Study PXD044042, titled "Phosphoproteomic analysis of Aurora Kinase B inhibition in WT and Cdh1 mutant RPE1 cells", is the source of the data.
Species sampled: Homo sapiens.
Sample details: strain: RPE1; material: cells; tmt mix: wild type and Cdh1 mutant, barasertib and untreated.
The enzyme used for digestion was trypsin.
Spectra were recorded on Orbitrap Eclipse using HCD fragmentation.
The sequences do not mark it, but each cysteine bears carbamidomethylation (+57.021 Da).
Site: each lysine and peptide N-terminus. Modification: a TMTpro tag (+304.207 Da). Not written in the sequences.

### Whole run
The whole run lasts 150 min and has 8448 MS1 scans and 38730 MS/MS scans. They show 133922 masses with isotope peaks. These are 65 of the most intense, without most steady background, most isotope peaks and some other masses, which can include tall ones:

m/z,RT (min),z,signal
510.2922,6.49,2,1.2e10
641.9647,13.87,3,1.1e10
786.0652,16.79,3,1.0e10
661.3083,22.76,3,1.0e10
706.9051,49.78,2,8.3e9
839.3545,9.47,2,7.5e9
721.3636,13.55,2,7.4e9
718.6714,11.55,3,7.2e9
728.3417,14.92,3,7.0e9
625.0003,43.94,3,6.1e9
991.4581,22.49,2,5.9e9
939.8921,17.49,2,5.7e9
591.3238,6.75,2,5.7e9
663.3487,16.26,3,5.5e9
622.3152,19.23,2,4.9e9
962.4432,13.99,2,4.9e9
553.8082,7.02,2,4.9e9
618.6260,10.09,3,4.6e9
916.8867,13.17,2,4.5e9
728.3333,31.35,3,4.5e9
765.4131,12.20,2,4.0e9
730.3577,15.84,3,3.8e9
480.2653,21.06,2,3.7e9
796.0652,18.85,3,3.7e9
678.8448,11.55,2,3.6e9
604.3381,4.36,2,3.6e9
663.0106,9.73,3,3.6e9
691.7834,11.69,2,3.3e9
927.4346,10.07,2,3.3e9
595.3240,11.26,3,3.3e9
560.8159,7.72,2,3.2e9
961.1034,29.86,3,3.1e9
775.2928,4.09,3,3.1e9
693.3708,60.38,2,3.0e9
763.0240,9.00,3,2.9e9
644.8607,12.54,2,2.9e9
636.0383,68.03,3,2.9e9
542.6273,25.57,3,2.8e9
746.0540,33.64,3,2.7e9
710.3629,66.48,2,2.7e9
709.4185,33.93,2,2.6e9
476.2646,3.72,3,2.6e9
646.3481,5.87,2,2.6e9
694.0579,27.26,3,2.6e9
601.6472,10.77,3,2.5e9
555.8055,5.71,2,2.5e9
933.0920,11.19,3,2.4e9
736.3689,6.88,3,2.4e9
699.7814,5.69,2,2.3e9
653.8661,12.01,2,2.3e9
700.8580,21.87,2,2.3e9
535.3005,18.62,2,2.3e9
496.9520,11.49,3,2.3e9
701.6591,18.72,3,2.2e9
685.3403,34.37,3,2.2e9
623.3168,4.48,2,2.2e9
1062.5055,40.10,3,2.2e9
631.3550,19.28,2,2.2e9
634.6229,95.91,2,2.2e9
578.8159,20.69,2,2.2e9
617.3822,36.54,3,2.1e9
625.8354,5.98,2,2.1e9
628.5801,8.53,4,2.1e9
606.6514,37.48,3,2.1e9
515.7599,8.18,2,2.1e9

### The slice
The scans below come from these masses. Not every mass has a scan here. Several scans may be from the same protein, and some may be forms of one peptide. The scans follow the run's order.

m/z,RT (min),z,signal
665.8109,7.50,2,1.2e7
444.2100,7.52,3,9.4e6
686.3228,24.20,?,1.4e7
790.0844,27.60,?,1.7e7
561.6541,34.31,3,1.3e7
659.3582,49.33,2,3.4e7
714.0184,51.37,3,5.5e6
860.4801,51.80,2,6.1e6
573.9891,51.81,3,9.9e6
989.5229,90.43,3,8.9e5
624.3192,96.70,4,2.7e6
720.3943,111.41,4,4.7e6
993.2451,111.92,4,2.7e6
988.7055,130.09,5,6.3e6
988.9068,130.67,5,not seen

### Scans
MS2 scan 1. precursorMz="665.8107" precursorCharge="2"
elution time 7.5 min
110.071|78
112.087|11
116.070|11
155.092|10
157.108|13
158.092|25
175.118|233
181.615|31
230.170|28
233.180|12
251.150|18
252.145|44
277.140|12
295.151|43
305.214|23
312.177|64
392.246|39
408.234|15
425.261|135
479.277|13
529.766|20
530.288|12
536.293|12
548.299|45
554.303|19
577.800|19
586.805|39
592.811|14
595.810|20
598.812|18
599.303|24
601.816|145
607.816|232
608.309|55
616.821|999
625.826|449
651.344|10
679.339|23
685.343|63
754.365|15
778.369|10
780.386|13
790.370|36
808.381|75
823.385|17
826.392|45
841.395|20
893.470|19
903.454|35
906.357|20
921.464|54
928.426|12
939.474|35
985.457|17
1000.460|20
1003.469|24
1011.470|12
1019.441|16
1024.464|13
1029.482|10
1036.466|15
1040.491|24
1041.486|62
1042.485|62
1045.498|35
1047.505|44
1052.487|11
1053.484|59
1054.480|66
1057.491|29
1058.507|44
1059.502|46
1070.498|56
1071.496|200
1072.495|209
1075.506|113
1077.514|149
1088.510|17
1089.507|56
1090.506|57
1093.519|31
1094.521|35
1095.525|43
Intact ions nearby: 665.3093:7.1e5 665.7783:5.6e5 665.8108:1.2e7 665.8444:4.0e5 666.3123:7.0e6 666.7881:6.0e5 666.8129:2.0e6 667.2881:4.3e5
Peptide candidates:
- SSS[+79.9663]MELHR (0.98)
Source protein: DENN domain-containing protein 4C (DENND4C, Q5VZ89)
Peak annotations: 175.118 y1, 312.177 y2, 425.261 y3, 554.303 y4, 685.343 y5, 392.246 b1, 479.277 b2, 906.357 b5, 1019.441 b6, 157.108 y1-H2O, 158.092 y1-NH3, 295.151 y2-NH3, 408.234 y3-NH3, 536.293 y4-H2O, 754.365 y6-H3PO4, 841.395 y7-H3PO4, 548.299 b3-H3PO4, 679.339 b4-H3PO4, 808.381 b5-H3PO4, 921.464 b6-H3PO4, 529.766 b7-H3PO4^2+, 616.821 parent-H3PO4^2+, 251.150 LH internal, 110.071 imm H, 112.087 imm R-NH3, 305.214 intact tag

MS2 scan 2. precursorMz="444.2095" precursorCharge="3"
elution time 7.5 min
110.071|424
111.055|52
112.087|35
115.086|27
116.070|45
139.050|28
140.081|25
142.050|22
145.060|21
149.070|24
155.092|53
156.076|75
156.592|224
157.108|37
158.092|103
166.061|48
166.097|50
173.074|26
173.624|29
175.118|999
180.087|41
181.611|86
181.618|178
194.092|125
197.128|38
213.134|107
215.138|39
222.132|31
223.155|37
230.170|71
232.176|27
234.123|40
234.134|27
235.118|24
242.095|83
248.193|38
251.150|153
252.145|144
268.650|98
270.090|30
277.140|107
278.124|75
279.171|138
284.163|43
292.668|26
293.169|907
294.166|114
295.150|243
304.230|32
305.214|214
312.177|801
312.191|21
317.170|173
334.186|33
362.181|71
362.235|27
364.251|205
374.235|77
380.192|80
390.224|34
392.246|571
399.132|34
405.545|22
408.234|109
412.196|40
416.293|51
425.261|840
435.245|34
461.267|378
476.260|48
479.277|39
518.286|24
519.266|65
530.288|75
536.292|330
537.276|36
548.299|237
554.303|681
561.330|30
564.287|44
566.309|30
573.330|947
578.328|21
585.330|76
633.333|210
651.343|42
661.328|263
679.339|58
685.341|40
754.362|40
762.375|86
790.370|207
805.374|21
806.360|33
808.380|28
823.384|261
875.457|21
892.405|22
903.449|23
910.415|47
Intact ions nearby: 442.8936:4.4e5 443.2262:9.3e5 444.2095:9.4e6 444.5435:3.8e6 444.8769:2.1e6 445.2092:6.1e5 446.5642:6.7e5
Same neutral mass as scan 1, in a different charge state and at about the same time. The peaks in common include scan 1's b1, b2, y1, y2, y3, y4 and y5.
Peptide candidates:
- SSS[+79.9663]MELHR (0.95)
- SS[+79.9663]SMELHR (0.05)
These differ only in where the modification sits.
Source protein: DENN domain-containing protein 4C (DENND4C, Q5VZ89)
Peak annotations (top candidate): 175.118 y1, 312.177 y2, 156.592 y2^2+, 425.261 y3, 213.134 y3^2+, 554.303 y4, 685.341 y5, 392.246 b1, 479.277 b2, 157.108 y1-H2O, 158.092 y1-NH3, 294.166 y2-H2O, 295.150 y2-NH3, 408.234 y3-NH3, 536.292 y4-H2O, 537.276 y4-NH3, 268.650 y4-H2O^2+, 754.362 y6-H3PO4, 461.267 b2-H2O, 548.299 b3-H3PO4, 679.339 b4-H3PO4, 808.380 b5-H3PO4, 364.251 a1, 223.155 LH-CO internal, 251.150 LH internal, 362.181 ELH-H2O internal, 380.192 ELH internal, 110.071 imm H, 112.087 imm R-NH3, 305.214 intact tag

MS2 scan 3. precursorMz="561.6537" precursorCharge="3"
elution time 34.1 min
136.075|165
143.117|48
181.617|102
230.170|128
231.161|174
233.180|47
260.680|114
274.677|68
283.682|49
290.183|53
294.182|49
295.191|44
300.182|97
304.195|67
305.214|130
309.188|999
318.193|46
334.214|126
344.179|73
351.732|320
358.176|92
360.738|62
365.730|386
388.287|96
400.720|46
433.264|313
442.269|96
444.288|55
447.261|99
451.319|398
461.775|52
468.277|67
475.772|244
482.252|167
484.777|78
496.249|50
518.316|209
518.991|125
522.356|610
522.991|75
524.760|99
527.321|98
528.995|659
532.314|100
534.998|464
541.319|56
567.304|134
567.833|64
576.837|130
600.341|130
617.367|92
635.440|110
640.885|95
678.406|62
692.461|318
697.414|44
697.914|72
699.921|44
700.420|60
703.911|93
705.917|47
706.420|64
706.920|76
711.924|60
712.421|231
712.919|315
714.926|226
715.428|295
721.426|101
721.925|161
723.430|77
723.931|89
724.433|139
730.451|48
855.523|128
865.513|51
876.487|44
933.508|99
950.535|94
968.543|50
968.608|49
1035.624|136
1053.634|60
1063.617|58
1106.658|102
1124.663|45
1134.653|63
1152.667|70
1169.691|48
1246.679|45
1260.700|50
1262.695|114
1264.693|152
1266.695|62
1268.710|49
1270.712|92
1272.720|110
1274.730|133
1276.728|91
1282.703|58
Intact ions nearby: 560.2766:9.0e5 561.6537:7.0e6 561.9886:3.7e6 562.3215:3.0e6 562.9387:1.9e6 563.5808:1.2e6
Peptide candidates:
- RSS[+79.9663]LYGIAK (0.95)
Source protein: DENN domain-containing protein 4C (DENND4C, Q5VZ89)
Peak annotations: 451.319 y1, 522.356 y2, 635.440 y3, 692.461 y4, 855.523 y5, 968.608 y6, 231.161 b1^2+, 274.677 b2^2+, 358.176 b3^2+, 496.249 b5^2+, 524.760 b6^2+, 1124.663 y8-H3PO4, 617.367 b3-H3PO4, 309.188 b3-H3PO4^2+, 730.451 b4-H3PO4, 365.730 b4-H3PO4^2+, 447.261 b5-H3PO4^2+, 950.535 b6-H3PO4, 475.772 b6-H3PO4^2+, 1063.617 b7-H3PO4, 532.314 b7-H3PO4^2+, 1134.653 b8-H3PO4, 567.833 b8-H3PO4^2+, 528.995 parent-H3PO4^3+, 136.075 imm Y, 305.214 intact tag

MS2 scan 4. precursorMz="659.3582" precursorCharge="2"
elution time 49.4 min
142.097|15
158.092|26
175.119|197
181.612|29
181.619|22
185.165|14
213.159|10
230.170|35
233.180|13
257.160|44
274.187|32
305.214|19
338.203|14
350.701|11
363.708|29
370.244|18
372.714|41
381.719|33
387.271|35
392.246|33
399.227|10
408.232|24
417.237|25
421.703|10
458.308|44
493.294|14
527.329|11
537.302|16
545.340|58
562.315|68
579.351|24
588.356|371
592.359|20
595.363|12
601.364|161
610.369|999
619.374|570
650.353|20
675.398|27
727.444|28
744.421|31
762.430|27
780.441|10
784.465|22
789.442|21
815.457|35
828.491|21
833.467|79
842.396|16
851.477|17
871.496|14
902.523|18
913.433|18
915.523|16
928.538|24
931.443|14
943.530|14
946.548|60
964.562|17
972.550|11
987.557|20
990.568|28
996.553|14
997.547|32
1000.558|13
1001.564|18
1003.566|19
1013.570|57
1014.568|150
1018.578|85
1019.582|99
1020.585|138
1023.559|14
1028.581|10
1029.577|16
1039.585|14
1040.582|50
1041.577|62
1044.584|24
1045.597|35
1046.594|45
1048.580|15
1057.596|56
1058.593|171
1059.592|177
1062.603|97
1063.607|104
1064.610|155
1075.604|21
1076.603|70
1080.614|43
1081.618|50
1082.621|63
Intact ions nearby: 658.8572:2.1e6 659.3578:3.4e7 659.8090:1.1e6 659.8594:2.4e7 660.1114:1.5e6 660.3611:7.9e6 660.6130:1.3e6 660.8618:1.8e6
Peptide candidates:
- STS[+79.9663]LSALVR (0.98)
Source protein: DENN domain-containing protein 4C (DENND4C, Q5VZ89)
Peak annotations: 175.119 y1, 274.187 y2, 387.271 y3, 458.308 y4, 545.340 y5, 392.246 b1, 493.294 b2, 931.443 b6, 158.092 y1-NH3, 257.160 y2-NH3, 370.244 y3-NH3, 527.329 y5-H2O, 727.444 y7-H3PO4, 828.491 y8-H3PO4, 562.315 b3-H3PO4, 675.398 b4-H3PO4, 762.430 b5-H3PO4, 842.396 b5-H2O, 833.467 b6-H3PO4, 913.433 b6-H2O, 946.548 b7-H3PO4, 610.369 parent-H3PO4^2+, 650.353 parent-H2O^2+, 305.214 intact tag

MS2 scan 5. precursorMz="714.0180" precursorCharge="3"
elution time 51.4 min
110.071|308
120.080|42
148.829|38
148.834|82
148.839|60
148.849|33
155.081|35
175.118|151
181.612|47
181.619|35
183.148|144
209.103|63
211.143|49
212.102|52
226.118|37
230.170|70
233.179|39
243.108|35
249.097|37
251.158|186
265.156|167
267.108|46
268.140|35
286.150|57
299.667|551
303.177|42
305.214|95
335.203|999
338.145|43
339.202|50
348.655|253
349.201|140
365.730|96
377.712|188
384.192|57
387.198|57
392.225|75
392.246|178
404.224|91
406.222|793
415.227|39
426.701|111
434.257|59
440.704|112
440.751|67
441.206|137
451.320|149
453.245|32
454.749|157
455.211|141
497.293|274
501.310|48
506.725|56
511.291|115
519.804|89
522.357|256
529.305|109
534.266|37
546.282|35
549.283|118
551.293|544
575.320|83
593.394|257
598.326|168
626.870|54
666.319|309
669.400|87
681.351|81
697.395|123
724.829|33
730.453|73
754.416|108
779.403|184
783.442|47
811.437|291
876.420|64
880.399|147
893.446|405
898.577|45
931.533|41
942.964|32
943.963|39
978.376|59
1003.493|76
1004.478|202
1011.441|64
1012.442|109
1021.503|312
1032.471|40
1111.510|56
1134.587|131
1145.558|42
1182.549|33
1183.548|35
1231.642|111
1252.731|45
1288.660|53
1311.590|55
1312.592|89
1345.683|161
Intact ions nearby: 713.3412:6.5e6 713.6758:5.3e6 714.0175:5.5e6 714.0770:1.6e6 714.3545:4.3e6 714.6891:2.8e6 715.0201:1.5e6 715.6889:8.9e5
Peptide candidates:
- SHS[+79.9663]VGGPLQNIDFTQR (0.99)
Source protein: DENN domain-containing protein 4C (DENND4C, Q5VZ89)
Peak annotations: 175.118 y1, 303.177 y2, 404.224 y3, 551.293 y4, 666.319 y5, 779.403 y6, 893.446 y7, 1021.503 y8, 1134.587 y9, 1231.642 y10, 1288.660 y11, 1345.683 y12, 392.246 b1, 529.305 b2, 265.156 b2^2+, 348.655 b3^2+, 426.701 b5^2+, 455.211 b6^2+, 286.150 y2-NH3, 387.198 y3-NH3, 534.266 y4-NH3, 876.420 y7-NH3, 1003.493 y8-H2O, 1004.478 y8-NH3, 511.291 b2-H2O, 598.326 b3-H3PO4, 299.667 b3-H3PO4^2+, 697.395 b4-H3PO4, 349.201 b4-H3PO4^2+, 754.416 b5-H3PO4, 377.712 b5-H3PO4^2+, 811.437 b6-H3PO4, 406.222 b6-H3PO4^2+, 454.749 b7-H3PO4^2+, 575.320 b9-H3PO4^2+, 501.310 a2, 155.081 GP internal, 183.148 PL-CO internal, 211.143 PL internal, 212.102 GGP internal, 243.108 QN internal, 339.202 PLQ internal, 453.245 PLQN internal, 681.351 PLQNID internal, 110.071 imm H, 120.080 imm F, 305.214 intact tag

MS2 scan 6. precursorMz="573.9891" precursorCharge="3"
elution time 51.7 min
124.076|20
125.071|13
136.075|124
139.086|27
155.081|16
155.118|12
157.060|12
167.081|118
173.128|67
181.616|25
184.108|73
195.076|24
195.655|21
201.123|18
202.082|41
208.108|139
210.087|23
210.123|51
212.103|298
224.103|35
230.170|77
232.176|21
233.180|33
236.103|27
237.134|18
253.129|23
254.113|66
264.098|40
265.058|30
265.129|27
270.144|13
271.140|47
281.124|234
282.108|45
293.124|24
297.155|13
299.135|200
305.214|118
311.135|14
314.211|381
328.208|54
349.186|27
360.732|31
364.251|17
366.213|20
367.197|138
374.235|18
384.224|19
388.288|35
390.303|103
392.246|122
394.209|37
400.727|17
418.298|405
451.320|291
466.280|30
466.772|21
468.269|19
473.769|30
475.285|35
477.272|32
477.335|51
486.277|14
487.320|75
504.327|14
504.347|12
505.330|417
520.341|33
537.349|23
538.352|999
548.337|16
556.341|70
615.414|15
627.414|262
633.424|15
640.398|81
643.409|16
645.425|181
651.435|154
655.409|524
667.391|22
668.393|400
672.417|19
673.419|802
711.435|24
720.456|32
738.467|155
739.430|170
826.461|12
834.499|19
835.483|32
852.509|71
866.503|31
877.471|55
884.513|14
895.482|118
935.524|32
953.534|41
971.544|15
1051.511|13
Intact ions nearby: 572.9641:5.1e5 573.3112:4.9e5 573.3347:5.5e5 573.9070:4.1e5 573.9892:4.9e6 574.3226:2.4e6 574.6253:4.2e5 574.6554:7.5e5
Peptide candidates:
- ISS[+79.9663]VPNSLSK (0.98)
Source protein: DENN domain-containing protein 4C (DENND4C, Q5VZ89)
Peak annotations: 451.320 y1, 538.352 y2, 651.435 y3, 738.467 y4, 852.509 y5, 475.285 y6^2+, 418.298 b1, 505.330 b2, 520.341 y2-H2O, 633.424 y3-H2O, 720.456 y4-H2O, 360.732 y4-H2O^2+, 834.499 y5-H2O, 835.483 y5-NH3, 466.280 y6-H2O^2+, 466.772 y6-NH3^2+, 487.320 b2-H2O, 673.419 b4-H3PO4, 884.513 b6-H3PO4, 971.544 b7-H3PO4, 1051.511 b7-H2O, 390.303 a1, 477.335 a2, 173.128 SL-CO internal, 184.108 PN-CO internal, 201.123 SL internal, 202.082 NS internal, 212.103 PN internal, 281.124 PNS-H2O internal, 299.135 PNS internal, 305.214 intact tag

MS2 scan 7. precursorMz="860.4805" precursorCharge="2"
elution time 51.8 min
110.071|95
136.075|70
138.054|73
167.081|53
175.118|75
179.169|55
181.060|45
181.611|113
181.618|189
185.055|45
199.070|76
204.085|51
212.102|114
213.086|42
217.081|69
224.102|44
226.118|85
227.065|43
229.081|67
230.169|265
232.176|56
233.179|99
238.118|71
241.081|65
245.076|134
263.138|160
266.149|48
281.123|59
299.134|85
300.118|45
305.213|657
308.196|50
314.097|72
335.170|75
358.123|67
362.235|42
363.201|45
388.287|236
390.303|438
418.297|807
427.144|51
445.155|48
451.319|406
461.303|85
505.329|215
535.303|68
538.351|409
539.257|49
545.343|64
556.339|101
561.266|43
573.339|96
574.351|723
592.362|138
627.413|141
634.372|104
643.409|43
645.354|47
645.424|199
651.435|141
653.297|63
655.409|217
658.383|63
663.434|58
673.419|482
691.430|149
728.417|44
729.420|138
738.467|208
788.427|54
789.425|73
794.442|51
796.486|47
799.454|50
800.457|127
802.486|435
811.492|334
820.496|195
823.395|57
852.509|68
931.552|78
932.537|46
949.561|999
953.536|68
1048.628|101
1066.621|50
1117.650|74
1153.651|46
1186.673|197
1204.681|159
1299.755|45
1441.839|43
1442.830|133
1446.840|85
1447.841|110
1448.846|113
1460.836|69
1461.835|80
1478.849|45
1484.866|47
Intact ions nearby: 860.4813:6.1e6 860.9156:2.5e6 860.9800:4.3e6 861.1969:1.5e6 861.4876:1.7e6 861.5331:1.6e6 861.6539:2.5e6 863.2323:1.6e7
The same neutral mass as scan 6, in a different charge state and at about the same time. Recurring here: that scan's b1, b2, y1, y2, y3, y4 and y5.
Peptide candidates:
- ISS[+79.9663]VPNSLSK (0.99)
Source protein: DENN domain-containing protein 4C (DENND4C, Q5VZ89)
Peak annotations: 451.319 y1, 538.351 y2, 651.435 y3, 738.467 y4, 852.509 y5, 949.561 y6, 1048.628 y7, 418.297 b1, 505.329 b2, 931.552 y6-H2O, 932.537 y6-NH3, 1117.650 y8-H3PO4, 1204.681 y9-H3PO4, 574.351 b3-H3PO4, 673.419 b4-H3PO4, 390.303 a1, 811.492 parent-H3PO4^2+, 212.102 PN internal, 281.123 PNS-H2O internal, 299.134 PNS internal, 305.213 intact tag

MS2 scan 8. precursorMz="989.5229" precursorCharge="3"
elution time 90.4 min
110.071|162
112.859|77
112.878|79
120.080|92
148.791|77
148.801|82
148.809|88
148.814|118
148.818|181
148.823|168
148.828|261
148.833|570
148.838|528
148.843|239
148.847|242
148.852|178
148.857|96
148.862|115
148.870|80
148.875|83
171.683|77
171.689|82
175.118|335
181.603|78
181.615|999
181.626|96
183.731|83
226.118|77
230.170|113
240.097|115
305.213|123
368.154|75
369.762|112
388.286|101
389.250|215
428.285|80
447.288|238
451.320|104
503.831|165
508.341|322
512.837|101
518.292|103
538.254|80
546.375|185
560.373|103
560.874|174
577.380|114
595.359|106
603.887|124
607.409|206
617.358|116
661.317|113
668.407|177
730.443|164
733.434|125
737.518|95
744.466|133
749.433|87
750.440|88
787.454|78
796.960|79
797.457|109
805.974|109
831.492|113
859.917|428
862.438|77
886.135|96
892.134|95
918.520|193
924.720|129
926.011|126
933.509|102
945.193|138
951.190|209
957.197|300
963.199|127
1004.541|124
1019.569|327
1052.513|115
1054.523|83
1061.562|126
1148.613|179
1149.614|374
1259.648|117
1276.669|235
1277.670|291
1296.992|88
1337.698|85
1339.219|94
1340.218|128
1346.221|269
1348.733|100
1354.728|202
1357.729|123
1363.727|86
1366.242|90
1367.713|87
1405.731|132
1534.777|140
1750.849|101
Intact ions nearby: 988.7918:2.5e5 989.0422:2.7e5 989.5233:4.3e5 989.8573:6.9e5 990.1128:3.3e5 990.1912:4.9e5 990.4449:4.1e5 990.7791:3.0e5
Peptide candidates:
- KSS[+79.9663]LLSEEQQETSTLVETIR (0.70)
- KS[+79.9663]SLLSEEQQETSTLVETIR (0.25)
These differ only in where the modification sits.
Source protein: DENN domain-containing protein 4C (DENND4C, Q5VZ89)
Peak annotations (top candidate): 175.118 y1, 389.250 y3, 518.292 y4, 617.358 y5, 730.443 y6, 831.492 y7, 918.520 y8, 1019.569 y9, 1148.613 y10, 1276.669 y11, 737.518 b1, 1259.648 y11-NH3, 447.288 b3-H3PO4^2+, 503.831 b4-H3PO4^2+, 560.373 b5-H3PO4^2+, 603.887 b6-H3PO4^2+, 668.407 b7-H3PO4^2+, 796.960 b9-H3PO4^2+, 305.213 intact tag, 797.457 b9-H3PO4^2+ isotope, 1277.670 y11 isotope

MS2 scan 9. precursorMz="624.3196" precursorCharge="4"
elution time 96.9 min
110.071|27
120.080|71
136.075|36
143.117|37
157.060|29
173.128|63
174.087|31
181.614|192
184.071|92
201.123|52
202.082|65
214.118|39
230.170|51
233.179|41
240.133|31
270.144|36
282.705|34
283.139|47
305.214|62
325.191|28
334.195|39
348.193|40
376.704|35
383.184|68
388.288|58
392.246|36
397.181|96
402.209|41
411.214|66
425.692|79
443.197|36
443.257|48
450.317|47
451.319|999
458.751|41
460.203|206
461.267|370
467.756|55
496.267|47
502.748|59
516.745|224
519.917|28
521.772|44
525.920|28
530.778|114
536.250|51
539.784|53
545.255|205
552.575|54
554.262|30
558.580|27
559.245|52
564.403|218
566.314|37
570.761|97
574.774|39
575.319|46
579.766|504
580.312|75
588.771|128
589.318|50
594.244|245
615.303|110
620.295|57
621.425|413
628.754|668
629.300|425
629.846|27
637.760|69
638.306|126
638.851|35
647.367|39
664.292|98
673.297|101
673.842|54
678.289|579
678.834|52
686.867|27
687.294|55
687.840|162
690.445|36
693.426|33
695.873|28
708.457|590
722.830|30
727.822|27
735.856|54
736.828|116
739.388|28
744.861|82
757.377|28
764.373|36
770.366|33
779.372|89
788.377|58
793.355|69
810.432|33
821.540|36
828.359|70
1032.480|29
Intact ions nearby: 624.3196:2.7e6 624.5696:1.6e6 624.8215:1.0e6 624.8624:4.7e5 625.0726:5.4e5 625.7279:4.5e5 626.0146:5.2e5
Peptide candidates:
- SS[+79.9663]PHGS[+79.9663]LGSVVNSLSGLK (0.98)
Source protein: DENN domain-containing protein 4C (DENND4C, Q5VZ89)
Peak annotations: 451.319 y1, 564.403 y2, 282.705 y2^2+, 621.425 y3, 708.457 y4, 821.540 y5, 392.246 b1, 559.245 b2, 793.355 b4, 397.181 b4^2+, 425.692 b5^2+, 594.244 b8^2+, 637.760 b9^2+, 687.294 b10^2+, 736.828 b11^2+, 690.445 y4-H2O, 461.267 b2-H3PO4, 348.193 b4-H3PO4^2+, 376.704 b5-H3PO4^2+, 460.203 b6-H3PO4^2+, 1032.480 b7-H3PO4, 516.745 b7-H3PO4^2+, 545.255 b8-H3PO4^2+, 588.771 b9-H3PO4^2+, 628.754 b9-H2O^2+, 638.306 b10-H3PO4^2+, 678.289 b10-H2O^2+, 687.840 b11-H3PO4^2+, 727.822 b11-H2O^2+, 744.861 b12-H3PO4^2+, 788.377 b13-H3PO4^2+, 828.359 b13-H2O^2+, 173.128 SL-CO internal, 174.087 NS-CO internal, 184.071 NS-H2O internal, 201.123 SL internal, 202.082 NS internal, 214.118 VN internal, 110.071 imm H, 305.214 intact tag

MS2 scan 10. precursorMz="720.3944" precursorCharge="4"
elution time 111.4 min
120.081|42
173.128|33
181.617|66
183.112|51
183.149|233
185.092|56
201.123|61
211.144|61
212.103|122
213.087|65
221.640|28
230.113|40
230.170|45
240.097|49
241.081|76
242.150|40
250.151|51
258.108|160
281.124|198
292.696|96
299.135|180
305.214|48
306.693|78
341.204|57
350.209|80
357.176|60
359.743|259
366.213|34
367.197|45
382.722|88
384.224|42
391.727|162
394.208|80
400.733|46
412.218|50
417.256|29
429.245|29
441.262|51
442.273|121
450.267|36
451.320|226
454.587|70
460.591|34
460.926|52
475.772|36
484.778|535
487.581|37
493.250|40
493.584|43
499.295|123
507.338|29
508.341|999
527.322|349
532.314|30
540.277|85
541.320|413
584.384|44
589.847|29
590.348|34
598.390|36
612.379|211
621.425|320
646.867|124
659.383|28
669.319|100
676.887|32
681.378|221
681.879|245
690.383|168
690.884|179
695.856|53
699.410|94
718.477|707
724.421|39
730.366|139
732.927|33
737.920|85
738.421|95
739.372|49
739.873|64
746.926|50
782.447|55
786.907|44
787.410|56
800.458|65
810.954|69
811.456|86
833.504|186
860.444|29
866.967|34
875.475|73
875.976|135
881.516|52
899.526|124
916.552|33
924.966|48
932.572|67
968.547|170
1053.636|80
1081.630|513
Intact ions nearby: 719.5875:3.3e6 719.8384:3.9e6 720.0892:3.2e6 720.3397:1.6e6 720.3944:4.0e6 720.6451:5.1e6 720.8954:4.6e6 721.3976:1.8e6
Peptide candidates:
- HGISTVS[+79.9663]LPNSLQEVVDPLGK (0.99)
Source protein: DENN domain-containing protein 4C (DENND4C, Q5VZ89)
Peak annotations: 451.320 y1, 508.341 y2, 621.425 y3, 718.477 y4, 359.743 y4^2+, 833.504 y5, 417.256 y5^2+, 932.572 y6, 442.273 b1, 221.640 b1^2+, 499.295 b2, 250.151 b2^2+, 612.379 b3, 306.693 b3^2+, 699.410 b4, 350.209 b4^2+, 800.458 b5, 400.733 b5^2+, 899.526 b6, 450.267 b6^2+, 695.856 b10^2+, 739.372 b11^2+, 341.204 b4-H2O^2+, 782.447 b5-H2O, 391.727 b5-H2O^2+, 881.516 b6-H2O, 441.262 b6-H2O^2+, 968.547 b7-H3PO4, 484.778 b7-H3PO4^2+, 1081.630 b8-H3PO4, 541.320 b8-H3PO4^2+, 589.847 b9-H3PO4^2+, 646.867 b10-H3PO4^2+, 690.383 b11-H3PO4^2+, 730.366 b11-H2O^2+, 746.926 b12-H3PO4^2+, 786.907 b12-H2O^2+, 810.954 b13-H3PO4^2+, 875.475 b14-H3PO4^2+, 584.384 a3, 173.128 IS-CO internal, 183.112 IS-H2O internal, 183.149 LP-CO internal, 185.092 DP-CO internal, 201.123 IS internal, 211.144 LP internal, 212.103 PN internal, 213.087 DP internal, 230.113 QE-CO internal, 240.097 QE-H2O internal, 242.150 LQ internal, 258.108 QE internal, 281.124 PNS-H2O internal, 299.135 PNS internal, 357.176 QEV internal, 412.218 LPNS internal, 540.277 PNSLQ internal, 669.319 PNSLQE internal, 305.214 intact tag, 590.348 b9-H3PO4^2+ isotope, 690.884 b11-H3PO4^2+ isotope, 739.873 b11^2+ isotope, 787.410 b12-H2O^2+ isotope, 811.456 b13-H3PO4^2+ isotope, 875.976 b14-H3PO4^2+ isotope

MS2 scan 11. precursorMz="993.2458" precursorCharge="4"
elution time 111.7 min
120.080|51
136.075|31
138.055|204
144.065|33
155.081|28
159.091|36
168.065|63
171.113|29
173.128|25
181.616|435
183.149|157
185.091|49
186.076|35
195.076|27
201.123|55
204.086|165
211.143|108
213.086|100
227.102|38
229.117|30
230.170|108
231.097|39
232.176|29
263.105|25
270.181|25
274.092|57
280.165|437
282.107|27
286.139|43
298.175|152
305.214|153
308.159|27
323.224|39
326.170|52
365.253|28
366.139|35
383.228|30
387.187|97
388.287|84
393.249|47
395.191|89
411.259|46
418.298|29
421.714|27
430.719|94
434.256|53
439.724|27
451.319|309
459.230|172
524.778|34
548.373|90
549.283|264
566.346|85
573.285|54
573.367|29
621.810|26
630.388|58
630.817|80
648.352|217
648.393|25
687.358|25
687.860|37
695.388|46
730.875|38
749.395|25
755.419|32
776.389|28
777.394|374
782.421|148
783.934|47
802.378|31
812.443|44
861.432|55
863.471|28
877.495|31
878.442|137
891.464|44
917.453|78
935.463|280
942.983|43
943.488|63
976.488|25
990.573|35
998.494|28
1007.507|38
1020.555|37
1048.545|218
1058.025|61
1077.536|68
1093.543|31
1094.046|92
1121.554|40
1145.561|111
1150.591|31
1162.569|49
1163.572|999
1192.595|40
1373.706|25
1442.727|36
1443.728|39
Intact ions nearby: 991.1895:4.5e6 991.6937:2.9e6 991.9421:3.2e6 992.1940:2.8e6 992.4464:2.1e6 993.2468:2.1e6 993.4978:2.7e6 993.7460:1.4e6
Peptide candidates:
- EDVETGLDPLSLLATECTGGKT[+79.9663]PDSEDK (0.98)
Source protein: DENN domain-containing protein 4C (DENND4C, Q5VZ89)
Peak annotations: 451.319 y1, 566.346 y2, 695.388 y3, 782.421 y4, 861.432 y10^2+, 434.256 b1, 549.283 b2, 648.352 b3, 777.394 b4, 878.442 b5, 935.463 b6, 1048.545 b7, 1163.572 b8, 1373.706 b10, 976.488 y6-H2O, 1077.536 y7-H3PO4, 755.419 y8-H3PO4^2+, 783.934 y9-H3PO4^2+, 812.443 y10-H3PO4^2+, 942.983 y12-H3PO4^2+, 1007.507 y13-H3PO4^2+, 1058.025 y14-H3PO4^2+, 1093.543 y15-H3PO4^2+, 917.453 b6-H2O, 1145.561 b8-H2O, 1442.727 b11-H2O, 749.395 a4, 1020.555 a7, 171.113 GL internal, 173.128 LS-CO internal, 183.149 PL-CO internal, 185.091 DP-CO internal, 201.123 LS internal, 211.143 PL internal, 213.086 DP internal, 229.117 VE internal, 231.097 ET internal, 280.165 PLS-H2O internal, 286.139 GLD internal, 298.175 PLS internal, 326.170 LDP internal, 387.187 VETG internal, 411.259 PLSL internal, 305.214 intact tag, 943.488 y12-H3PO4^2+ isotope, 1443.728 b11-H2O isotope

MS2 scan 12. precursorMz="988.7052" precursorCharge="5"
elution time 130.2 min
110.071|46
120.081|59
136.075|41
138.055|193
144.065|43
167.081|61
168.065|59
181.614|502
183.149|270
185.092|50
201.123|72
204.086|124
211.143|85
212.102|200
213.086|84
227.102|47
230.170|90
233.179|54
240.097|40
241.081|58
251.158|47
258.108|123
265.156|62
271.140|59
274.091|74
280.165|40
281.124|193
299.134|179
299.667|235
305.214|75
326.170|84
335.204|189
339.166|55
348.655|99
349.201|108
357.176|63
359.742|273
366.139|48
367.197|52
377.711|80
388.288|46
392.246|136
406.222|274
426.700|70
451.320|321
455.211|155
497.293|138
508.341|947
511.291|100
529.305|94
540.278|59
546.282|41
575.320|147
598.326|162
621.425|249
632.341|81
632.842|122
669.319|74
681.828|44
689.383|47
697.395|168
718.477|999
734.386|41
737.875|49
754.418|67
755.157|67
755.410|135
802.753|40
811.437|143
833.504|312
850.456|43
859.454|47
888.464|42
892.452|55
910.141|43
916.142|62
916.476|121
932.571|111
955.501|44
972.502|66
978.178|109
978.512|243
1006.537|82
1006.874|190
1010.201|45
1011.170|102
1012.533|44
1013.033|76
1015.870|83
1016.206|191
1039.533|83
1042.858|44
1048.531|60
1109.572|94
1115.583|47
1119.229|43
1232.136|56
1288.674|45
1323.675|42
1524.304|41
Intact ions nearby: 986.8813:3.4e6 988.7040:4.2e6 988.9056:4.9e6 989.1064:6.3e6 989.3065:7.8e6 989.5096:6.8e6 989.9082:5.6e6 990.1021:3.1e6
Peptide candidates:
- SHS[+79.9663]VGGPLQNIDFTQRPFHGIS[+79.9663]TVSLPNSLQEVVDPLGK (0.25)
- SHS[+79.9663]VGGPLQNIDFTQRPFHGISTVS[+79.9663]LPNSLQEVVDPLGK (0.25)
- SHS[+79.9663]VGGPLQNIDFTQRPFHGISTVSLPNS[+79.9663]LQEVVDPLGK (0.20)
- SHS[+79.9663]VGGPLQNIDFTQRPFHGIST[+79.9663]VSLPNSLQEVVDPLGK (0.15)
These differ only in where the modification sits.
Source protein: DENN domain-containing protein 4C (DENND4C, Q5VZ89)
Peak annotations (top candidate): 451.320 y1, 508.341 y2, 621.425 y3, 718.477 y4, 359.742 y4^2+, 833.504 y5, 932.571 y6, 392.246 b1, 529.305 b2, 265.156 b2^2+, 348.655 b3^2+, 426.700 b5^2+, 455.211 b6^2+, 737.875 b11^2+, 511.291 b2-H2O, 598.326 b3-H3PO4, 299.667 b3-H3PO4^2+, 697.395 b4-H3PO4, 349.201 b4-H3PO4^2+, 754.418 b5-H3PO4, 377.711 b5-H3PO4^2+, 811.437 b6-H3PO4, 406.222 b6-H3PO4^2+, 575.320 b9-H3PO4^2+, 632.341 b10-H3PO4^2+, 1012.533 b16-H3PO4^2+, 183.149 PL-CO internal, 185.092 DP-CO internal, 201.123 TV internal, 211.143 PL internal, 212.102 PN internal, 213.086 DP internal, 240.097 QE-H2O internal, 258.108 QE internal, 281.124 PNS-H2O internal, 299.134 PNS internal, 326.170 DPL internal, 339.166 QEV-H2O internal, 357.176 QEV internal, 540.278 PNSLQ internal, 669.319 PNSLQE internal, 110.071 imm H, 120.081 imm F, 305.214 intact tag, 632.842 b10-H3PO4^2+ isotope, 1013.033 b16-H3PO4^2+ isotope

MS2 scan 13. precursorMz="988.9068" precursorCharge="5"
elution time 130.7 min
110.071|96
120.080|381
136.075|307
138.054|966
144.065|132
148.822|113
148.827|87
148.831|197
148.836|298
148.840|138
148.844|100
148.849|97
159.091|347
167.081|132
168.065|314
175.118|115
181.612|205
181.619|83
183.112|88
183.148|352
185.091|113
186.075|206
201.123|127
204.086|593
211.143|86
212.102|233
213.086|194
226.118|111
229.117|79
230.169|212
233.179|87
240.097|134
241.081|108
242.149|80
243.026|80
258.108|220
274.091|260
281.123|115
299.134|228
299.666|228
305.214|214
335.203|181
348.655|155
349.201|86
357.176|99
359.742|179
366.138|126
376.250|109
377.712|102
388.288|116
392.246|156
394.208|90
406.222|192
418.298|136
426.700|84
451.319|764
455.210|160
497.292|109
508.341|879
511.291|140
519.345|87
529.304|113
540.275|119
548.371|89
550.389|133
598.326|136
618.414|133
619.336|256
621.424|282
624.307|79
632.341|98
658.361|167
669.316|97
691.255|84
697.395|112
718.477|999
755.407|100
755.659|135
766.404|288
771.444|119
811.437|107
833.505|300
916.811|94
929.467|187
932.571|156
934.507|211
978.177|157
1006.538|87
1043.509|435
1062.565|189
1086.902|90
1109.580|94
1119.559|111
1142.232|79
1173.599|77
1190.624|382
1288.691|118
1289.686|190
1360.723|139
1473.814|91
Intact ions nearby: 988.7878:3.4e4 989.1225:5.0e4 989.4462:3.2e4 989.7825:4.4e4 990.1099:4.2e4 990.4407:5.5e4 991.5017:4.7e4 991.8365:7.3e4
Peptide candidates:
- SHS[+79.9663]VGGPLQNIDFTQRPFHGIS[+79.9663]TVSLPNSLQEVVDPLGK selected as M+1 (0.20)
- SHS[+79.9663]VGGPLQNIDFTQRPFHGISTVS[+79.9663]LPNSLQEVVDPLGK selected as M+1 (0.20)
- SHS[+79.9663]VGGPLQNIDFTQRPFHGISTVSLPNS[+79.9663]LQEVVDPLGK selected as M+1 (0.15)
- SHS[+79.9663]VGGPLQNIDFT[+79.9663]QRPFHGISTVSLPNSLQEVVDPLGK selected as M+1 (0.15)
These differ only in where the modification sits.
Source protein: DENN domain-containing protein 4C (DENND4C, Q5VZ89), if the peptide is right
Peak annotations (top candidate): 451.319 y1, 508.341 y2, 621.424 y3, 718.477 y4, 359.742 y4^2+, 833.505 y5, 932.571 y6, 392.246 b1, 529.304 b2, 348.655 b3^2+, 426.700 b5^2+, 455.210 b6^2+, 1119.559 b8, 624.307 b9^2+, 511.291 b2-H2O, 598.326 b3-H3PO4, 299.666 b3-H3PO4^2+, 697.395 b4-H3PO4, 349.201 b4-H3PO4^2+, 377.712 b5-H3PO4^2+, 811.437 b6-H3PO4, 406.222 b6-H3PO4^2+, 632.341 b10-H3PO4^2+, 212.102 GGP internal, 281.123 PNS-H2O internal, 299.134 PNS internal, 357.176 QEV internal, 540.275 PNSLQ internal, 669.316 PNSLQE internal, 110.071 imm H, 120.080 imm F, 305.214 intact tag

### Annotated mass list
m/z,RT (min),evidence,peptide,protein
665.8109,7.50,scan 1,SSS[+79.9663]MELHR,DENND4C
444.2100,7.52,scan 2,SSS[+79.9663]MELHR (site uncertain),DENND4C
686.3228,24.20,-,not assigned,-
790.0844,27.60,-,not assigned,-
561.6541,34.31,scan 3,RSS[+79.9663]LYGIAK,DENND4C
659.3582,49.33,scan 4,STS[+79.9663]LSALVR,DENND4C
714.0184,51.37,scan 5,SHS[+79.9663]VGGPLQNIDFTQR,DENND4C
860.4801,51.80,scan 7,ISS[+79.9663]VPNSLSK,DENND4C
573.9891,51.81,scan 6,ISS[+79.9663]VPNSLSK,DENND4C
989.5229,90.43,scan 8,KSS[+79.9663]LLSEEQQETSTLVETIR (site uncertain),DENND4C
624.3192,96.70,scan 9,SS[+79.9663]PHGS[+79.9663]LGSVVNSLSGLK,DENND4C
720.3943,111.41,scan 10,HGISTVS[+79.9663]LPNSLQEVVDPLGK,DENND4C
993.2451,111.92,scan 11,EDVETGLDPLSLLATECTGGKT[+79.9663]PDSEDK,DENND4C
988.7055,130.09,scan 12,SHS[+79.9663]VGGPLQNIDFTQRPFHGIS[+79.9663]TVSLPNSLQEVVDPLGK (site uncertain),DENND4C
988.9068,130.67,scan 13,SHS[+79.9663]VGGPLQNIDFTQRPFHGIS[+79.9663]TVSLPNSLQEVVDPLGK selected as M+1 (only a guess),"DENND4C, if the peptide is right"

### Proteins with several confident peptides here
- Scans 1, 2, 3, 4, 5, 6, 7, 8, 9, 10, 11 and 12: 10 peptides of DENN domain-containing protein 4C (DENND4C, Q5VZ89). These scans cover residues 1182-1190, 1195-1222, 1250-1257, 1323-1349, 1621-1630, 1638-1676 and 1797-1816 of its 1909 residues. Scan 13 may belong here too.